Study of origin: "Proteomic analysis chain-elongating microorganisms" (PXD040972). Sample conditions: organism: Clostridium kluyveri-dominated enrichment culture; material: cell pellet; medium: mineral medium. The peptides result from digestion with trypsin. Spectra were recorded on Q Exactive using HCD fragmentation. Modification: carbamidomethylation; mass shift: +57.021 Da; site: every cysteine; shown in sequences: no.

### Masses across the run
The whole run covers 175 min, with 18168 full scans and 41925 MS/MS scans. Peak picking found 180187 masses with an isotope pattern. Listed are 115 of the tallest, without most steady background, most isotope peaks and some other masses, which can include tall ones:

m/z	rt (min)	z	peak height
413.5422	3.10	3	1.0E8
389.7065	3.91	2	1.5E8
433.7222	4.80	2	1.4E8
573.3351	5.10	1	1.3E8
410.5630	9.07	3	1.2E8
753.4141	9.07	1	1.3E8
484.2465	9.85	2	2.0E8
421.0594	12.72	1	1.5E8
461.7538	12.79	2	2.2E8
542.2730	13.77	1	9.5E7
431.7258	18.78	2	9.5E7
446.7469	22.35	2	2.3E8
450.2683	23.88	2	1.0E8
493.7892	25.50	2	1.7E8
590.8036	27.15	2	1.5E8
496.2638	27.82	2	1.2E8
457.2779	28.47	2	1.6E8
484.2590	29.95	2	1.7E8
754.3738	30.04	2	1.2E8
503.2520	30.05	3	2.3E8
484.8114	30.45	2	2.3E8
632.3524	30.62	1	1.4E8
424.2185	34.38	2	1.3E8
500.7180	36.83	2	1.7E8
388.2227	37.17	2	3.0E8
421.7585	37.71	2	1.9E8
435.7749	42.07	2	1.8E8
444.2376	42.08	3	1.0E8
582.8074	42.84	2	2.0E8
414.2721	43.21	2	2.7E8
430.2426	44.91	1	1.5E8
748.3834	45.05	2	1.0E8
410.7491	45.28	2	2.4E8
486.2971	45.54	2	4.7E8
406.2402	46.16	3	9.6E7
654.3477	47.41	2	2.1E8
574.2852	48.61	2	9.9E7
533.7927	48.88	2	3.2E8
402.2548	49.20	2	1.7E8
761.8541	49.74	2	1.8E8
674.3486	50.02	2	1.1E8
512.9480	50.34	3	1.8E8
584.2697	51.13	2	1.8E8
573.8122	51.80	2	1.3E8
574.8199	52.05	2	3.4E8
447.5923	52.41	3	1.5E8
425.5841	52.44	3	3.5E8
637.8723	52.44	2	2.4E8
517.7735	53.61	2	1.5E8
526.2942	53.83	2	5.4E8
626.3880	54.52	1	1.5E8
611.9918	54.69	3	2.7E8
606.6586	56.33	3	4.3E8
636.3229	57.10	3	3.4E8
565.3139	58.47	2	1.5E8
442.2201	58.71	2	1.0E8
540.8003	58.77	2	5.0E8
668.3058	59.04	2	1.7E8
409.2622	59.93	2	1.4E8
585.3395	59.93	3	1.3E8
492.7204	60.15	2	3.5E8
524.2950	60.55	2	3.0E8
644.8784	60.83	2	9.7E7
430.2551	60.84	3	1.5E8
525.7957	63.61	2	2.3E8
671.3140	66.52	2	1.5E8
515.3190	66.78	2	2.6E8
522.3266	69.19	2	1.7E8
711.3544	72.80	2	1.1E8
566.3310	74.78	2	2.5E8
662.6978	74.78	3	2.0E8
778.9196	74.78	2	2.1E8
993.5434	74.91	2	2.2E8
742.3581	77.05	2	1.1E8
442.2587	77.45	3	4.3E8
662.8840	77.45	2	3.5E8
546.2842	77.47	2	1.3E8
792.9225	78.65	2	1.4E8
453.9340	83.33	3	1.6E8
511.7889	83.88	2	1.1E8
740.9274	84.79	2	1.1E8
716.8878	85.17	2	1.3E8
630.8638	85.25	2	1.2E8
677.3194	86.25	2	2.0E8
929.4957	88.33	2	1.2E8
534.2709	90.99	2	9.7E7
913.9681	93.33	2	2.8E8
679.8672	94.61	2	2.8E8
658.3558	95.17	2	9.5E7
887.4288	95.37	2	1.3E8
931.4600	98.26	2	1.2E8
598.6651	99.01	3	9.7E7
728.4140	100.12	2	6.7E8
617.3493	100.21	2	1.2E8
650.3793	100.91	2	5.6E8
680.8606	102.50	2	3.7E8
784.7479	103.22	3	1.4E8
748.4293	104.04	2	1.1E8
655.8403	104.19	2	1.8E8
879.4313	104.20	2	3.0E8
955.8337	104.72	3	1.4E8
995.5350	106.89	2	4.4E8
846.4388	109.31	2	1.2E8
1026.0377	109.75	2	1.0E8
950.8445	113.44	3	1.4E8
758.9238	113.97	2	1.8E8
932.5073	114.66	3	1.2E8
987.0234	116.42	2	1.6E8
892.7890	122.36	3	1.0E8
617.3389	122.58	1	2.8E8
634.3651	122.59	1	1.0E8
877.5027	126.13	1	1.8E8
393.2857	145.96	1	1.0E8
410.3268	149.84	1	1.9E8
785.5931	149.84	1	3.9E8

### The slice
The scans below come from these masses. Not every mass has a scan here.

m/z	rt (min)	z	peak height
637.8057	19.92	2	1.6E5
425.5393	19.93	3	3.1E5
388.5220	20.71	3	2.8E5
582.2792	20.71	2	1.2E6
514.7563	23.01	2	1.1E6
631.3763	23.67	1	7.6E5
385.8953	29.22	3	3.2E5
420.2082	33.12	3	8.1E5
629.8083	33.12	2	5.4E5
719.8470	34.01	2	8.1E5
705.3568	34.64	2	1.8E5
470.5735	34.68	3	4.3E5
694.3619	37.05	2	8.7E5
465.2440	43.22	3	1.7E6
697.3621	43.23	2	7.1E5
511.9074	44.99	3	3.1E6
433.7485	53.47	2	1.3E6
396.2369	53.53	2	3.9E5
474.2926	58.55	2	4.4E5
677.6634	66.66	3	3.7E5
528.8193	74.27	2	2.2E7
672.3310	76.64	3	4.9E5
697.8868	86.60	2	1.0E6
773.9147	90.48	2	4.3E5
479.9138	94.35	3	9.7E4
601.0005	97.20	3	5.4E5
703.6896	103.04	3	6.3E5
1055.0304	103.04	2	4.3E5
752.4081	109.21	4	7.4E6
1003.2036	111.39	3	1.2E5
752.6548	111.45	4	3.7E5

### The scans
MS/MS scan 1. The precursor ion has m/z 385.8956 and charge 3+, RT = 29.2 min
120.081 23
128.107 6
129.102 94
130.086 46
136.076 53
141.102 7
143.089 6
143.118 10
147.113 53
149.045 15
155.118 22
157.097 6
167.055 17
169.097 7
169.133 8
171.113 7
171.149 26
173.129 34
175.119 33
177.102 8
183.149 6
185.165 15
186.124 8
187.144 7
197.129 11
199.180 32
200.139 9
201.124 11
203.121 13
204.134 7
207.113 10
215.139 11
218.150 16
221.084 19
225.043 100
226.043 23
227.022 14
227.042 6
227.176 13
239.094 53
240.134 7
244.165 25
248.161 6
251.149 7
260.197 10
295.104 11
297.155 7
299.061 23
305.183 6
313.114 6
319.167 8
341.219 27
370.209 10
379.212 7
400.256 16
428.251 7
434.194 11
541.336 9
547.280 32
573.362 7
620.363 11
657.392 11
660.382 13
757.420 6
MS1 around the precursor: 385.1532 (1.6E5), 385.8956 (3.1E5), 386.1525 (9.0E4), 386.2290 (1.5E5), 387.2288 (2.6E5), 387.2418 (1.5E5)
Possible peptides:
- VVSIHTTISAK, 99%
Annotation:
  129.102 y1-18
  147.113 y1
  130.086 y1-17
  171.149 a2
  218.150 y2
  400.256 y4-18
  620.363 y6
  201.124 y2-17
  370.209 y7-18^2+
  200.139 y2-18
  379.212 y7^2+
  305.183 y3
  757.420 y7

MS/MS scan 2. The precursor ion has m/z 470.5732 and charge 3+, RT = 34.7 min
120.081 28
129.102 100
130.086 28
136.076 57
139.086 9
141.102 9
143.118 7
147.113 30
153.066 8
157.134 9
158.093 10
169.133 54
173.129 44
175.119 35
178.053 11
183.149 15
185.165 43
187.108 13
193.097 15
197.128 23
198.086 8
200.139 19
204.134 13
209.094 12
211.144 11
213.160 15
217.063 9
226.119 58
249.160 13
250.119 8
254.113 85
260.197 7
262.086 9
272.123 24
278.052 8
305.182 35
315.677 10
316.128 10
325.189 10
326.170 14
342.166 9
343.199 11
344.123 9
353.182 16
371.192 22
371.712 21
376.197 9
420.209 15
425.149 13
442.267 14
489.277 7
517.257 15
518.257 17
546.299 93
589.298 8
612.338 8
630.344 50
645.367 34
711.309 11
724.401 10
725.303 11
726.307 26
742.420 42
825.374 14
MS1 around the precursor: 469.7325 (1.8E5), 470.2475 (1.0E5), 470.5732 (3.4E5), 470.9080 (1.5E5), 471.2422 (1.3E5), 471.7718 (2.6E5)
Possible peptides:
- M[+15.9949]NYLNKPLDTGK, 99%
Annotation:
  129.102 y1-18
  136.076 imm. Y
  630.344 y6
  305.182 y3
  147.113 y1
  130.086 y1-17
  420.209 y4
  204.134 y2
  425.149 b3
  187.108 y2-17
  315.677 y6^2+
  262.086 b2
  612.338 y6-18
  198.086 b2-64

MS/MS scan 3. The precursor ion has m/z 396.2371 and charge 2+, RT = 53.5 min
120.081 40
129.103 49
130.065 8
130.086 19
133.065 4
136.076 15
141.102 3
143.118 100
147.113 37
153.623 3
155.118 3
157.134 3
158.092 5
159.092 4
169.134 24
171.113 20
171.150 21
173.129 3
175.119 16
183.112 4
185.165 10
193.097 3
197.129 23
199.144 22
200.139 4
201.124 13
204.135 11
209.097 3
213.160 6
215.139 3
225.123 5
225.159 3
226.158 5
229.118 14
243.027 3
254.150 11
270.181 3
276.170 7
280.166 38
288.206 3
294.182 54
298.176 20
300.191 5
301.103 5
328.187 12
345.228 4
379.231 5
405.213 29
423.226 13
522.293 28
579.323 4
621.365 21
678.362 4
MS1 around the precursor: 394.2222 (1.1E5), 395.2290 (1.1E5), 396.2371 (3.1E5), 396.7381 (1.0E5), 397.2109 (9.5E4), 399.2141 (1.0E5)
Possible peptides:
- GLVVEFK, 98%
Annotation:
  143.118 a2
  294.182 y2
  129.103 y1-18
  120.081 imm. F
  147.113 y1
  405.213 y3-18
  522.293 y4
  199.144 internal VV
  171.150 internal VV-28
  621.365 y5
  171.113 b2
  130.086 y1-17
  229.118 internal VE
  423.226 y3
  201.124 internal VE-28
  328.187 internal VVE
  185.165 internal LV-28
  276.170 y2-18
  213.160 internal LV
  270.181 b3

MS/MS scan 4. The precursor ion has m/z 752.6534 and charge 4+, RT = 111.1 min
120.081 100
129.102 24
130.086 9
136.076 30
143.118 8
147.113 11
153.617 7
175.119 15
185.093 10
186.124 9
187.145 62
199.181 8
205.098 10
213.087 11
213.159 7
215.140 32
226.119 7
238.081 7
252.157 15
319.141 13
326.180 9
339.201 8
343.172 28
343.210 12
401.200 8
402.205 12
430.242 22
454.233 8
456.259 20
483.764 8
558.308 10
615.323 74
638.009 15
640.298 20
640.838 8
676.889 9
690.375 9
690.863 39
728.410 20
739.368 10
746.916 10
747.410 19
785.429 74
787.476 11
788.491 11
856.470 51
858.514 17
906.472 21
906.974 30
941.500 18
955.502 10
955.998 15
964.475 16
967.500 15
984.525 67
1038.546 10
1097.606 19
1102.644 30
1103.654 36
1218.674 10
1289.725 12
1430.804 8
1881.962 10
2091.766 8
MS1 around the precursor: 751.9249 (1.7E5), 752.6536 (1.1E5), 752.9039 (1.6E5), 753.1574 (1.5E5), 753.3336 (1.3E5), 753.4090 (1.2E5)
Possible peptides:
- RAN[+0.9840]VKPEQIDEVIFGNVIQAGLGQSPAR, 85%
- RANVKPEQIDEVIFGN[+0.9840]VIQAGLGQSPAR, 10%
Same sequence; the site is what is uncertain.
Annotation (first sequence):
  120.081 imm. F
  785.429 y8
  615.323 y6
  984.525 y10
  856.470 y9
  690.863 b12^2+
  906.974 b16^2+ isotope
  343.172 b3
  430.242 y4
  906.472 b16^2+
  728.410 y7
  747.410 b13^2+
  1097.606 y11
  967.500 y10-17
  955.998 b17^2+
  175.119 y1
  319.141 internal FGN
  343.210 y3
  185.093 internal SP
  205.098 internal FG
  558.308 y5
  326.180 y3-17
  454.233 b8-17^2+
  483.764 y10-18^2+
  213.159 internal VI

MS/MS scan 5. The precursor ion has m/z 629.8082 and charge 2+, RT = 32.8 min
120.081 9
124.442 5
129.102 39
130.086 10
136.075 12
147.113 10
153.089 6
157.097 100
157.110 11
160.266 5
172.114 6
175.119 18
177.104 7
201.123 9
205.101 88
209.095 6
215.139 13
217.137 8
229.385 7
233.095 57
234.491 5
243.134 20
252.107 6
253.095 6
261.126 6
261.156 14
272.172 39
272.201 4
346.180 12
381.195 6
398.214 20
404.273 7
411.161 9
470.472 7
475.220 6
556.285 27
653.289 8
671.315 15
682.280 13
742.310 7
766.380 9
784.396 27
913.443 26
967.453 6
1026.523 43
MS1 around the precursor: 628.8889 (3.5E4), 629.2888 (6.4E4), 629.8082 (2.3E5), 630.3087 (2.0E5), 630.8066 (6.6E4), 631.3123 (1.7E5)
Possible peptides:
- TMLELDGTHNK, 99%
Annotation:
  205.101 a2
  233.095 b2
  1026.523 y9
  129.102 y1-18
  784.396 y7
  556.285 y5
  913.443 y8
  398.214 y3
  243.134 internal LE
  671.315 y6
  261.156 y2
  215.139 internal LE-28
  346.180 b3
  130.086 y1-17
  147.113 y1
  766.380 y7-18
  411.161 internal DGTH
  653.289 y6-18
  252.107 internal HN
  381.195 y3-17
  475.220 b4

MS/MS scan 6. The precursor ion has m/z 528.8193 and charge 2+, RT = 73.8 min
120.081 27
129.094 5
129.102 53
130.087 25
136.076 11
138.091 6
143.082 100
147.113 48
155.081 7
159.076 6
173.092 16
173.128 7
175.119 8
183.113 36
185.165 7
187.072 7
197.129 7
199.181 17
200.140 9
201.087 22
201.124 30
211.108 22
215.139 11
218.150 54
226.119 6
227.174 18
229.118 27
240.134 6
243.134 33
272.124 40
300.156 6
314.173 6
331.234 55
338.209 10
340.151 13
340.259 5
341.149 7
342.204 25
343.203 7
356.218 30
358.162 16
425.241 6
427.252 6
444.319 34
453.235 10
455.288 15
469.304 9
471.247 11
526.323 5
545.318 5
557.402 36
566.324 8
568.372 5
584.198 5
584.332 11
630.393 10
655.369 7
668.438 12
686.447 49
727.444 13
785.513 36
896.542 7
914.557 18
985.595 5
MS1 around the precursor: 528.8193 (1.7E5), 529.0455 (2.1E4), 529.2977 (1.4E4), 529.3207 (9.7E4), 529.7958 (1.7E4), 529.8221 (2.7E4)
Possible peptides:
- AAEVELLLAK, 99%
Annotation:
  143.082 b2
  331.234 y3
  218.150 y2
  129.102 y1-18
  686.447 y6
  147.113 y1
  272.124 b3
  785.513 y7
  557.402 y5
  444.319 y4
  243.134 internal EL
  356.218 internal ELL
  201.124 y2-17
  229.118 internal EV
  130.087 y1-17
  342.204 internal VEL
  201.087 internal AE
  211.108 internal EV-18
  227.174 internal LL
  914.557 y8
  199.181 internal LL-28
  358.162 internal EVE
  173.092 internal AE-28
  455.288 internal VELL
  340.151 internal EVE-18
  668.438 y6-18
  471.247 internal EVEL
  215.139 internal EL-28
  338.209 internal ELL-18
  469.304 internal ELLL
  200.140 y2-18
  896.542 y8-18
  300.156 internal AEV
  340.259 internal LLL
  985.595 y9

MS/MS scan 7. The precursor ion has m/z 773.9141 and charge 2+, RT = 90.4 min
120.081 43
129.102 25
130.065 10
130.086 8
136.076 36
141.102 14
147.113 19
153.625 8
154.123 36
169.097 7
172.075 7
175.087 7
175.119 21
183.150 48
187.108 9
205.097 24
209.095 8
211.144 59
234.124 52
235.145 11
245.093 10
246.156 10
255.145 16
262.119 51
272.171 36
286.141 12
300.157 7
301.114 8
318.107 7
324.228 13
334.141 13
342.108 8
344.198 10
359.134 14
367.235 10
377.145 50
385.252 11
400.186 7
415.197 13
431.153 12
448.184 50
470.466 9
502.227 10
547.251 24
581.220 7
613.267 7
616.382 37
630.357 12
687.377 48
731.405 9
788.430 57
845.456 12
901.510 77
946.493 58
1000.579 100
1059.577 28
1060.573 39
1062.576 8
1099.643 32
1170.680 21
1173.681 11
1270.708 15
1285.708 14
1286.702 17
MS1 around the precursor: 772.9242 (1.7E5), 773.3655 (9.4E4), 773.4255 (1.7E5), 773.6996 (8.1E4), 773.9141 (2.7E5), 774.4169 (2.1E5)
Possible peptides:
- NFDAVVLTGGSTIPR, 99%
Annotation:
  1000.579 y10
  901.510 y9
  211.144 internal IP
  788.430 y8
  234.124 a2
  262.119 b2
  377.145 b3
  448.184 b4
  687.377 y7
  183.150 internal IP-28
  120.081 imm. F
  272.171 y2
  1099.643 y11
  547.251 b5
  1170.680 y12
  175.119 y1
  1286.702 y13 isotope
  255.145 y2-17
  1285.708 y13
  359.134 b3-18
  334.141 internal FDA
  286.141 internal DAV
  630.357 y6
  431.153 b4-17
  385.252 y3
  245.093 b2-17
  344.198 y7^2+

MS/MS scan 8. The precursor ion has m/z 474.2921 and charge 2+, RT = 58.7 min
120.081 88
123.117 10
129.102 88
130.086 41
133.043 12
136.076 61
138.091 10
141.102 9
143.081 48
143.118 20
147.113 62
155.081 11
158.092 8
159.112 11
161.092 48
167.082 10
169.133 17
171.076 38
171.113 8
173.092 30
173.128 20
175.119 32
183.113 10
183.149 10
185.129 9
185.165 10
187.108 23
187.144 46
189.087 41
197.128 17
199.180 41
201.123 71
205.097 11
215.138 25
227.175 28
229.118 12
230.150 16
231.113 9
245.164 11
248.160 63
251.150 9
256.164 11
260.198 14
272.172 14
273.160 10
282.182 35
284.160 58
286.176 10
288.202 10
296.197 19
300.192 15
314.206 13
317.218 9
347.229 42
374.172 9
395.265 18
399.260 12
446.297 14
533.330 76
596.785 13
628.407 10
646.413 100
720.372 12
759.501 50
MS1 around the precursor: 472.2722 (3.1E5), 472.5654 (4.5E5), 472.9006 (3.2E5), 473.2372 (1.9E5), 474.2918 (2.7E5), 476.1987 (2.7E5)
Possible peptides:
- STLLSVVTK, 99%
Annotation:
  646.413 y6
  129.102 y1-18
  533.330 y5
  248.160 y2
  147.113 y1
  284.160 b3-18
  759.501 y7
  161.092 a2
  347.229 y3
  189.087 b2
  130.086 y1-17
  171.076 b2-18
  282.182 internal LSV-18
  215.138 y4-17^2+
  296.197 internal LLS-18
  230.150 y2-18
  300.192 internal LSV
  446.297 y4
  314.206 internal LLS
  399.260 internal LSVV
  628.407 y6-18
  286.176 internal SVV

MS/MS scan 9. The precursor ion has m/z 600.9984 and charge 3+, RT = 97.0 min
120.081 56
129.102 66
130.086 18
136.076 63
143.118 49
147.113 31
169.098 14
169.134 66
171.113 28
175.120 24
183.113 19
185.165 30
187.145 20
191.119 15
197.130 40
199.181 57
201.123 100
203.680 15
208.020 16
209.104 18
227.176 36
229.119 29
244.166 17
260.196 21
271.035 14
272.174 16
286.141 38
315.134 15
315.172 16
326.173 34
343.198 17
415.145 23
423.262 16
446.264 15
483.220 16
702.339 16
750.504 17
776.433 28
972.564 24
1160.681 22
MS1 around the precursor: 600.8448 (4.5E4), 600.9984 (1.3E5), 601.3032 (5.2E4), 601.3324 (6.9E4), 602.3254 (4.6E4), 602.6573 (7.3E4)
Possible peptides: no confident match

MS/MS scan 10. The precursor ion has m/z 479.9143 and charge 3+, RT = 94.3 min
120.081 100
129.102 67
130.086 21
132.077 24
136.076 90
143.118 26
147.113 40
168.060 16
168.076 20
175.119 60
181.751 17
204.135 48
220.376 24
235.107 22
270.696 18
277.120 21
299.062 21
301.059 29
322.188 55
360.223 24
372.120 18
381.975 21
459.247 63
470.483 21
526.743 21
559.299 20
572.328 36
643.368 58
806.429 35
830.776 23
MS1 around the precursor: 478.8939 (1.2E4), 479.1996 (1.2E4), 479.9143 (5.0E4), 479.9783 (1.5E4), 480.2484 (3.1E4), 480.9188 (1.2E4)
Possible peptides:
- NQLEFYALHFR, 99%
Annotation:
  120.081 imm. F
  136.076 imm. Y
  459.247 y3
  175.119 y1
  643.368 y5
  322.188 y2
  572.328 y4
  806.429 y6
  235.107 internal YA
  277.120 internal EF

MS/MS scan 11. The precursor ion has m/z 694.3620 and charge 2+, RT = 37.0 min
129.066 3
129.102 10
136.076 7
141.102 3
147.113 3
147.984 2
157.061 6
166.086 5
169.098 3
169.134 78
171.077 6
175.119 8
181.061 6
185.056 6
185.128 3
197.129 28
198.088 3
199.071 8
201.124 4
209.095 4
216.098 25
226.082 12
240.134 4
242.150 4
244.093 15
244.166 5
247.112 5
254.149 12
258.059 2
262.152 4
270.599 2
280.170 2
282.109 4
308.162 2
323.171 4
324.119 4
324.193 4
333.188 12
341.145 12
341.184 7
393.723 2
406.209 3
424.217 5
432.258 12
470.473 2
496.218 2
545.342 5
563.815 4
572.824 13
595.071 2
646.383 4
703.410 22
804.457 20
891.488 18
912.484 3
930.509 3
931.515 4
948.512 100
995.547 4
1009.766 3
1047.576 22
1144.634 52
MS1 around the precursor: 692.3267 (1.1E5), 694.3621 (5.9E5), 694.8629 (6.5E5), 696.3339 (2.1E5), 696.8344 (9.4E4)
Possible peptides:
- NEPVGSTGTIVASR, 99%
Annotation:
  948.512 y10
  169.134 internal PV-28
  1144.634 y12
  197.129 internal PV
  216.098 a2
  1047.576 y11
  703.410 y7
  804.457 y8
  891.488 y9
  244.093 b2
  572.824 y12^2+
  226.082 b2-18
  432.258 y4
  341.145 b3
  254.149 internal PVG
  333.188 y3
  175.119 y1
  341.184 internal PVGS
  545.342 y5
  646.383 y6
  262.152 y2
  931.515 y10-18 isotope
  563.815 y12-18^2+
  324.119 b3-17
  930.509 y10-18
  393.723 y8-18^2+

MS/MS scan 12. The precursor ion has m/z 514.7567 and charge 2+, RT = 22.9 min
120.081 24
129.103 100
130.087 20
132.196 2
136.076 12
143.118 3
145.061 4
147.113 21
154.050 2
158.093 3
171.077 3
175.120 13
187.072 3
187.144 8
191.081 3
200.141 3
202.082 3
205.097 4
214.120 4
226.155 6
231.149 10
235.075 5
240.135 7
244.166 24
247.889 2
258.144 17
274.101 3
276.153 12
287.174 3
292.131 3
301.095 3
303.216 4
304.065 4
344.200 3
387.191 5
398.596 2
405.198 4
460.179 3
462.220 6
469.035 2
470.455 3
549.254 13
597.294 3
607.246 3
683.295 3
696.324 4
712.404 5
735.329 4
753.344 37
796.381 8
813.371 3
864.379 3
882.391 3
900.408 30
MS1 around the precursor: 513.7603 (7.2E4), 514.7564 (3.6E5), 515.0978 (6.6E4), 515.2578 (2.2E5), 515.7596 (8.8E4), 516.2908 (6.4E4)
Possible peptides:
- KFGFSGEEK, 99%
Annotation:
  129.103 y1-18
  753.344 b7
  900.408 y8
  120.081 imm. F
  147.113 y1
  130.087 y1-17
  258.144 y2-18
  549.254 y5
  276.153 y2
  462.220 y4
  387.191 y3-18
  205.097 internal FG
  696.324 y6
  145.061 internal SG
  405.198 y3
  735.329 y7-18
  274.101 internal SGE
  864.379 b8-18
  882.391 b8
  292.131 internal GFS
  187.072 internal GE

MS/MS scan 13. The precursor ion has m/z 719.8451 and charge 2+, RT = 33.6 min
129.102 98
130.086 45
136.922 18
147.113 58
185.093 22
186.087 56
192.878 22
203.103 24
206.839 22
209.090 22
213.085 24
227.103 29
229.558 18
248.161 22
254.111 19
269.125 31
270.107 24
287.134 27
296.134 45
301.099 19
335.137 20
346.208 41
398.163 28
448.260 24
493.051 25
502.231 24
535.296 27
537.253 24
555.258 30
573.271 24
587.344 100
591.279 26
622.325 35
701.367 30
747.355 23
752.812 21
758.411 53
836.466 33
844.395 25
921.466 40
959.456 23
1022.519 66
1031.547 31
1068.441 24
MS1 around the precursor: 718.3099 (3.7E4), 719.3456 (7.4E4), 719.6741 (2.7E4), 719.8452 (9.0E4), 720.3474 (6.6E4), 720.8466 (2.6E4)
Possible peptides:
- ANTETYGNPEITK selected as M+1, 99%
Annotation:
  587.344 y5
  129.102 y1-18
  1022.519 y9
  147.113 y1
  186.087 b2
  758.411 y7
  130.086 y1-17
  921.466 y8
  269.125 b3-18
  398.163 b4-18
  287.134 b3
  270.107 b3-17
  248.161 y2
  335.137 internal YGN

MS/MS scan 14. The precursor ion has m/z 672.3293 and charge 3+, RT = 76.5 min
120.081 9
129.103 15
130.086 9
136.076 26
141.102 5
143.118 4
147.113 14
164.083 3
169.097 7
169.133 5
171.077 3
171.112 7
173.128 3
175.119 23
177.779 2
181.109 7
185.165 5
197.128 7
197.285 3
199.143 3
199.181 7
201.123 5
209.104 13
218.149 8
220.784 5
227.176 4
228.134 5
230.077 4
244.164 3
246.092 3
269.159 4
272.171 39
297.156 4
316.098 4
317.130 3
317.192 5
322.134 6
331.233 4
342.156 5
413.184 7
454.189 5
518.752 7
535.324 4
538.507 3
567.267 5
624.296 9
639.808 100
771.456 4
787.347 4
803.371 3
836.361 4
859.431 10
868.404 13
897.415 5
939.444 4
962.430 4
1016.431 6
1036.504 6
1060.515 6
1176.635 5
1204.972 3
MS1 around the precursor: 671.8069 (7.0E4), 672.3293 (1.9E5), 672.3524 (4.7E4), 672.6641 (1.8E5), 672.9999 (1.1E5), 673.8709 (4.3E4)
Possible peptides:
- HAMNLGYNDVEVHGFIAK, 99%
Annotation:
  136.076 imm. Y
  129.103 y1-18
  147.113 y1
  209.104 b2
  130.086 y1-17
  120.081 imm. F
  624.296 b6
  218.149 y2
  181.109 a2
  1016.431 b9
  322.134 b3-18
  567.267 b5
  454.189 b4
  201.123 y2-17
  342.156 internal HGF
  787.347 b7
  331.233 y3
  535.324 y5
  771.456 y7
  317.130 internal AMN

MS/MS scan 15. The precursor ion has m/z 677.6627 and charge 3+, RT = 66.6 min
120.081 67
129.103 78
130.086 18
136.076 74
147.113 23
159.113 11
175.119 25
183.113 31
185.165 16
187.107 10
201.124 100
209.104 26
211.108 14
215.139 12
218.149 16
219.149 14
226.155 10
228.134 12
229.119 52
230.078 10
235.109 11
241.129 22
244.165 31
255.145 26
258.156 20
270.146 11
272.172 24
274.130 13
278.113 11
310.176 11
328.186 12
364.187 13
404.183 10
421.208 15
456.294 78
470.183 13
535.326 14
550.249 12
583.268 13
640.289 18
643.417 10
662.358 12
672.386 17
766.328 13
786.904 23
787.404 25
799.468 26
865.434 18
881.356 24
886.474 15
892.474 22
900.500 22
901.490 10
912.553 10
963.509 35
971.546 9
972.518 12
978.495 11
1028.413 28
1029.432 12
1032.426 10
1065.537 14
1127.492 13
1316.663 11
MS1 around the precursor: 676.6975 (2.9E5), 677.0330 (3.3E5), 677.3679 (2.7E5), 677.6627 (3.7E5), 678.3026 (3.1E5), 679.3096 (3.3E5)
Compared with scan 14, the neutral mass is about 16.00 Da heavier. Shared peaks include that scan's b2, y1, y2 and y5. Moved by the same mass: that scan's b4 to 470.183, b5 to 583.268, b6 to 640.289, b9 to 1032.426.
Possible peptides:
- HAM[+15.9949]NLGYNDVEVHGFIAK, 99%
Annotation:
  201.124 y2-17
  129.103 y1-18
  136.076 imm. Y
  120.081 imm. F
  209.104 b2
  147.113 y1
  900.500 y8
  130.086 y1-17
  640.289 b6
  672.386 y6
  218.149 y2
  535.326 y5
  583.268 b5
  470.183 b4
  328.186 y6-17^2+
  1032.426 b9

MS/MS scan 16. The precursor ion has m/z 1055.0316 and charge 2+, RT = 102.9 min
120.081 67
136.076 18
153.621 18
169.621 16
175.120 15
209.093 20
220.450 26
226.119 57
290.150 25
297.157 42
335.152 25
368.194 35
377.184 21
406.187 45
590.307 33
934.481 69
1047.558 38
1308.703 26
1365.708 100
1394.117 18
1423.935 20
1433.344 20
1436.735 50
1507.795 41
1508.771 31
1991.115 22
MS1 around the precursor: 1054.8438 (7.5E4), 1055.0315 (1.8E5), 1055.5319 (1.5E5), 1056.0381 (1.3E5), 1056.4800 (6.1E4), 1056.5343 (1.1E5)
Possible peptides:
- AAFSPQAAGGGFIGSTVAIACR, 99%
Annotation:
  1365.708 y14
  934.481 y9
  120.081 imm. F
  226.119 internal PQ
  1436.735 y15
  406.187 y3
  297.157 internal PQA
  1507.795 y16
  1047.558 y10
  368.194 internal PQAA
  590.307 y5
  290.150 b3
  335.152 y2
  377.184 b4
  175.120 y1

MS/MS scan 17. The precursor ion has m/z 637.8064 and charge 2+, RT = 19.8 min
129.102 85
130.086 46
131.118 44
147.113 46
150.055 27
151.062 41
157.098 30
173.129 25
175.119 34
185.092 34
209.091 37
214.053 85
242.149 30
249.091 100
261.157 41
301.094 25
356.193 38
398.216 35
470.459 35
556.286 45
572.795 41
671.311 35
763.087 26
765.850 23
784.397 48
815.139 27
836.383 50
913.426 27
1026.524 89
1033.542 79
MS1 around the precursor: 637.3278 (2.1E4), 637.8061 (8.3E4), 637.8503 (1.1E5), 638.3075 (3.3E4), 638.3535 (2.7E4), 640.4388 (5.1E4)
Compared with scan 5, this peptide measures about 16.00 Da heavier. The peaks in common include that scan's y1, y2, y3, y5, y6, y7, y8 and y9. Shifted by that mass: that scan's b2 to 249.091.
Possible peptides:
- TM[+15.9949]LELDGTHNK, 99%
Annotation:
  249.091 b2
  1026.524 y9
  129.102 y1-18
  784.397 y7
  130.086 y1-17
  147.113 y1
  556.286 y5
  261.157 y2
  398.216 y3
  671.311 y6
  185.092 b2-64
  913.426 y8

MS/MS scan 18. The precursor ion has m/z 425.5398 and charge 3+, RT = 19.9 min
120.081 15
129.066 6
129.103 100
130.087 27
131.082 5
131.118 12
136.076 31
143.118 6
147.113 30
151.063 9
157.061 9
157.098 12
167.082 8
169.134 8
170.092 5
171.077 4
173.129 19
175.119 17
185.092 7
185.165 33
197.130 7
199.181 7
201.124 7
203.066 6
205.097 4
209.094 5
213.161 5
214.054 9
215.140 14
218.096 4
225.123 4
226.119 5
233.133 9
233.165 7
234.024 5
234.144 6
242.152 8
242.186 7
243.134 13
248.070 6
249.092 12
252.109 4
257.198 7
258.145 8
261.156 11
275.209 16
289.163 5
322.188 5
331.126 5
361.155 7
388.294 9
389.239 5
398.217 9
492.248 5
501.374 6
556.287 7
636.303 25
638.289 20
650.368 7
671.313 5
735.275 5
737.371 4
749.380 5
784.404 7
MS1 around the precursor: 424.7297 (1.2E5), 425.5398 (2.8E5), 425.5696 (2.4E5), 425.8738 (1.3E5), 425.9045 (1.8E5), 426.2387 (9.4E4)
The same neutral mass as scan 17, in a different charge state and at about the same time. Shared peaks include that scan's b2, y1, y2, y3, y5, y6 and y7.
Possible peptides:
- TM[+15.9949]LELDGTHNK, 99%
Annotation:
  129.103 y1-18
  147.113 y1
  130.087 y1-17
  249.092 b2
  261.156 y2
  398.217 y3
  556.287 y5
  784.404 y7
  185.092 b2-64
  671.313 y6
  131.082 y2^2+

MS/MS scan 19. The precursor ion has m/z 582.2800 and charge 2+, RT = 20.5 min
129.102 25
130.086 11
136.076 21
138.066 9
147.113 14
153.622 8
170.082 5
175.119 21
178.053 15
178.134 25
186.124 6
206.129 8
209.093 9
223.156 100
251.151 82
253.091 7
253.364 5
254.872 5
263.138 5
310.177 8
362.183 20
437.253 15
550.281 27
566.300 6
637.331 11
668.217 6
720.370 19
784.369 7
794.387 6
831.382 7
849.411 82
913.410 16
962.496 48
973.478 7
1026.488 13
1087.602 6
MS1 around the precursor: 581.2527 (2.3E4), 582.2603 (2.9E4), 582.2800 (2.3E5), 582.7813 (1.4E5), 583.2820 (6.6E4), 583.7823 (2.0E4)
Possible peptides:
- HLEM[+15.9949]AEYVR, 99%
Annotation:
  223.156 a2
  251.151 b2
  849.411 y7-64
  962.496 y8-64
  550.281 precursor-64^2+
  136.076 imm. Y
  175.119 y1
  362.183 b3-18
  720.370 y6-64
  913.410 y7
  437.253 y3
  1026.488 y8
  637.331 y5
  784.369 y6
  566.300 y4
  263.138 internal YV

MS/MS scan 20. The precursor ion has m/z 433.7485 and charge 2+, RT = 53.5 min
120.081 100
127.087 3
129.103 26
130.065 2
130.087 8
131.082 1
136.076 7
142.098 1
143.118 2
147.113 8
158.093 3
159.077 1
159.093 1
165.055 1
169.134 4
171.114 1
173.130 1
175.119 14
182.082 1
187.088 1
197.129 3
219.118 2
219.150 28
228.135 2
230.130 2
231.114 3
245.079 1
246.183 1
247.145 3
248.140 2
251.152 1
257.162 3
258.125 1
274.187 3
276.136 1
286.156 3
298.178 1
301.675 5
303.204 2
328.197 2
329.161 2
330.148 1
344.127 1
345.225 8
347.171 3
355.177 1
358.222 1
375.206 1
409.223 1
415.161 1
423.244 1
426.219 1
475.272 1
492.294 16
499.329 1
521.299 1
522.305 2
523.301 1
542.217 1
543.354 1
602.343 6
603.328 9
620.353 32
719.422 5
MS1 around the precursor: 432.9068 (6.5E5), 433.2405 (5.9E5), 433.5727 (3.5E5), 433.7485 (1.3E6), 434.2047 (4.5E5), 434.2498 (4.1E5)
Possible peptides:
- FVQFAVR, 99%
Annotation:
  120.081 imm. F
  620.353 y5
  219.150 a2
  492.294 y4
  175.119 y1
  603.328 y5-17
  345.225 y3
  719.422 y6
  257.162 y2-17
  247.145 b2
  158.093 y1-17
  274.187 y2
  347.171 internal QFA
  328.197 y3-17
  143.118 internal AV-28
  228.135 internal VQ
  248.140 internal QF-28
  276.136 internal QF
  171.114 internal AV
  375.206 b3
  475.272 y4-17

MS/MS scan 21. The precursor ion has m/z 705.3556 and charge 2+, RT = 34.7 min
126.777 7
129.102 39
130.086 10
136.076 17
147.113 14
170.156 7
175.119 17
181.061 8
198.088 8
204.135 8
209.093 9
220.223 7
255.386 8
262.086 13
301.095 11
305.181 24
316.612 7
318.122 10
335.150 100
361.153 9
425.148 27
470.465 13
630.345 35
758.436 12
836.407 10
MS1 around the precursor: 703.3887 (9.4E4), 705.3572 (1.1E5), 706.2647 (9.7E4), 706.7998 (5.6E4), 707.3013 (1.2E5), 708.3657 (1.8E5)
The same neutral mass as scan 2, at another charge and at about the same time. Shared peaks include scan 2's b2, b3, y1, y2, y3 and y6.
Possible peptides:
- M[+15.9949]NYLNKPLDTGK, 99%
Annotation:
  129.102 y1-18
  630.345 y6
  425.148 b3
  305.181 y3
  136.076 imm. Y
  147.113 y1
  262.086 b2
  758.436 y7
  130.086 y1-17
  198.088 b2-64
  204.135 y2

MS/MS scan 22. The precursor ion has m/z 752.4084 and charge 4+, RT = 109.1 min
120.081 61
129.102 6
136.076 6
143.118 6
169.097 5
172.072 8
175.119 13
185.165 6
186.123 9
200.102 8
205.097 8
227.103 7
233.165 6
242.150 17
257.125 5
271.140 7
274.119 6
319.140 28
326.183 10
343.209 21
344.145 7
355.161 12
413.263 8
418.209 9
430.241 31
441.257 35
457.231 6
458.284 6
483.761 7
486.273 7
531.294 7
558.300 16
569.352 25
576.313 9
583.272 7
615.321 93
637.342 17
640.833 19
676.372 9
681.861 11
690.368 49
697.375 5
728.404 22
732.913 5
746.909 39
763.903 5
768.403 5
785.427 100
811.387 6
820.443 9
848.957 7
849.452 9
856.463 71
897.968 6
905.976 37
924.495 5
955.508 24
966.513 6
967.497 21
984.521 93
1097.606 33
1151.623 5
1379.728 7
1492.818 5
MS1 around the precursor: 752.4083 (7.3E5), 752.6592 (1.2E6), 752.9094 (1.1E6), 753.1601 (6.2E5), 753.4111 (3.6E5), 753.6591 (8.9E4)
Relative to scan 4, this peptide measures about 0.98 Da lighter. The peaks in common include scan 4's y4, y5, y6, y7, y8, y9, y10 and y11. Moved by the same mass, divided by the ion's charge: scan 4's b12^2+ to 690.368, b13^2+ to 746.909, b16^2+ to 905.976, b17^2+ to 955.508.
Possible peptides:
- RANVKPEQIDEVIFGNVIQAGLGQSPAR, 99%
Annotation:
  785.427 y8
  615.321 y6
  984.521 y10
  856.463 y9
  120.081 imm. F
  690.368 b12^2+
  746.909 b13^2+
  905.976 b16^2+
  441.257 b4
  1097.606 y11
  430.241 y4
  319.140 internal FGN
  569.352 b5
  955.508 b17^2+
  728.404 y7
  967.497 y10-17
  343.209 y3
  640.833 b11^2+
  242.150 internal QI
  637.342 b17^3+
  558.300 y5
  175.119 y1
  355.161 internal PEQ
  326.183 y3-17
  820.443 b14^2+
  849.452 b15^2+ isotope
  418.209 internal FGNV
  576.313 b10^2+
  205.097 internal FG
  200.102 internal QA
  172.072 internal GN
  413.263 a4
  1379.728 b12
  483.761 y10-18^2+
  583.272 internal PEQID
  271.140 y5-17^2+
  848.957 b15^2+
  227.103 internal PE
  344.145 internal DEV
  966.513 y10-18
  457.231 internal IDEV
  768.403 y8-17
  257.125 internal QAG
  1492.818 b13
  1151.623 b10
  169.097 internal PA

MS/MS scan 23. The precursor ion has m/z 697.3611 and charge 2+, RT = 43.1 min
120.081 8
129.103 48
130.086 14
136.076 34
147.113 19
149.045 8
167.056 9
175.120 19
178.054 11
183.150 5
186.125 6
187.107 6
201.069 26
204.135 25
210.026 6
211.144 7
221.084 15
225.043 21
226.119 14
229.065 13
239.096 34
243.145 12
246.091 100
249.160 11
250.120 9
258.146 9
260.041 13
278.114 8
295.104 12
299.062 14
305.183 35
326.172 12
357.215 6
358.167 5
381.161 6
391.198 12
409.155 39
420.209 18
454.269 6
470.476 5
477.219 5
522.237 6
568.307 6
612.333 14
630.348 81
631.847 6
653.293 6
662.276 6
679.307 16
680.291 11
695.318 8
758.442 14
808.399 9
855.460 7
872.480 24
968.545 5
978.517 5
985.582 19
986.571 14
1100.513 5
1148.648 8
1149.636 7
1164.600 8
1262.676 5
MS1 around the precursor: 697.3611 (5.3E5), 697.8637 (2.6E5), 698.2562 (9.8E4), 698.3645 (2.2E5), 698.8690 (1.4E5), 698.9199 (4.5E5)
Compared with scan 21, this peptide measures about 15.99 Da lighter. The peaks in common include that scan's y1, y2, y3, y6 and y7. Shifted by that mass: scan 21's b2 to 246.091, b3 to 409.155.
Possible peptides:
- MNYLNKPLDTGK, 99%
Annotation:
  246.091 b2
  630.348 y6
  129.103 y1-18
  409.155 b3
  305.183 y3
  136.076 imm. Y
  204.135 y2
  872.480 y8
  147.113 y1
  420.209 y4
  758.442 y7
  612.333 y6-18
  130.086 y1-17
  229.065 b2-17
  243.145 internal NK
  391.198 internal NYL
  326.172 internal PLD
  250.120 internal NY-28
  278.114 internal NY
  855.460 y8-17
  211.144 internal PL
  522.237 b4
  631.847 y11^2+
  381.161 a3
  186.125 y2-18
  187.107 y2-17
  454.269 internal KPLD
  183.150 internal PL-28
  968.545 y9-17
  1262.676 y11

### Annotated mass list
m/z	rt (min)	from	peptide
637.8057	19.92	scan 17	TM[+15.9949]LELDGTHNK
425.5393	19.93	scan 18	TM[+15.9949]LELDGTHNK
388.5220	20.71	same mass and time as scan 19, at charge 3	HLEM[+15.9949]AEYVR
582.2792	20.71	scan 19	HLEM[+15.9949]AEYVR
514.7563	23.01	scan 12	KFGFSGEEK
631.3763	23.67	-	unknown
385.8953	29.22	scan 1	VVSIHTTISAK
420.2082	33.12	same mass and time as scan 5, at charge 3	TMLELDGTHNK
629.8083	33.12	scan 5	TMLELDGTHNK
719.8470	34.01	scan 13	ANTETYGNPEITK selected as M+1
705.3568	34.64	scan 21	M[+15.9949]NYLNKPLDTGK
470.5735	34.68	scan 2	M[+15.9949]NYLNKPLDTGK
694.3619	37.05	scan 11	NEPVGSTGTIVASR
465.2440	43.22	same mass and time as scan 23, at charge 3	MNYLNKPLDTGK
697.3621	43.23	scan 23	MNYLNKPLDTGK
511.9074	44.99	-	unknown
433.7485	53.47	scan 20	FVQFAVR
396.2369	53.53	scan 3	GLVVEFK
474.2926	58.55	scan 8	STLLSVVTK
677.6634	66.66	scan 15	HAM[+15.9949]NLGYNDVEVHGFIAK
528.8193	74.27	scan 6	AAEVELLLAK
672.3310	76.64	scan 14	HAMNLGYNDVEVHGFIAK
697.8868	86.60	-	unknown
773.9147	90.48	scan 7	NFDAVVLTGGSTIPR
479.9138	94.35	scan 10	NQLEFYALHFR
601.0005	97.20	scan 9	unknown
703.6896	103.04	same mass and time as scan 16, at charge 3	AAFSPQAAGGGFIGSTVAIACR
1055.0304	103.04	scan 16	AAFSPQAAGGGFIGSTVAIACR
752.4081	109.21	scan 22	RANVKPEQIDEVIFGNVIQAGLGQSPAR
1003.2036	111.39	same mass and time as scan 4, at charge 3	RAN[+0.9840]VKPEQIDEVIFGNVIQAGLGQSPAR (site uncertain)
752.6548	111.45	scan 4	RAN[+0.9840]VKPEQIDEVIFGNVIQAGLGQSPAR (site uncertain)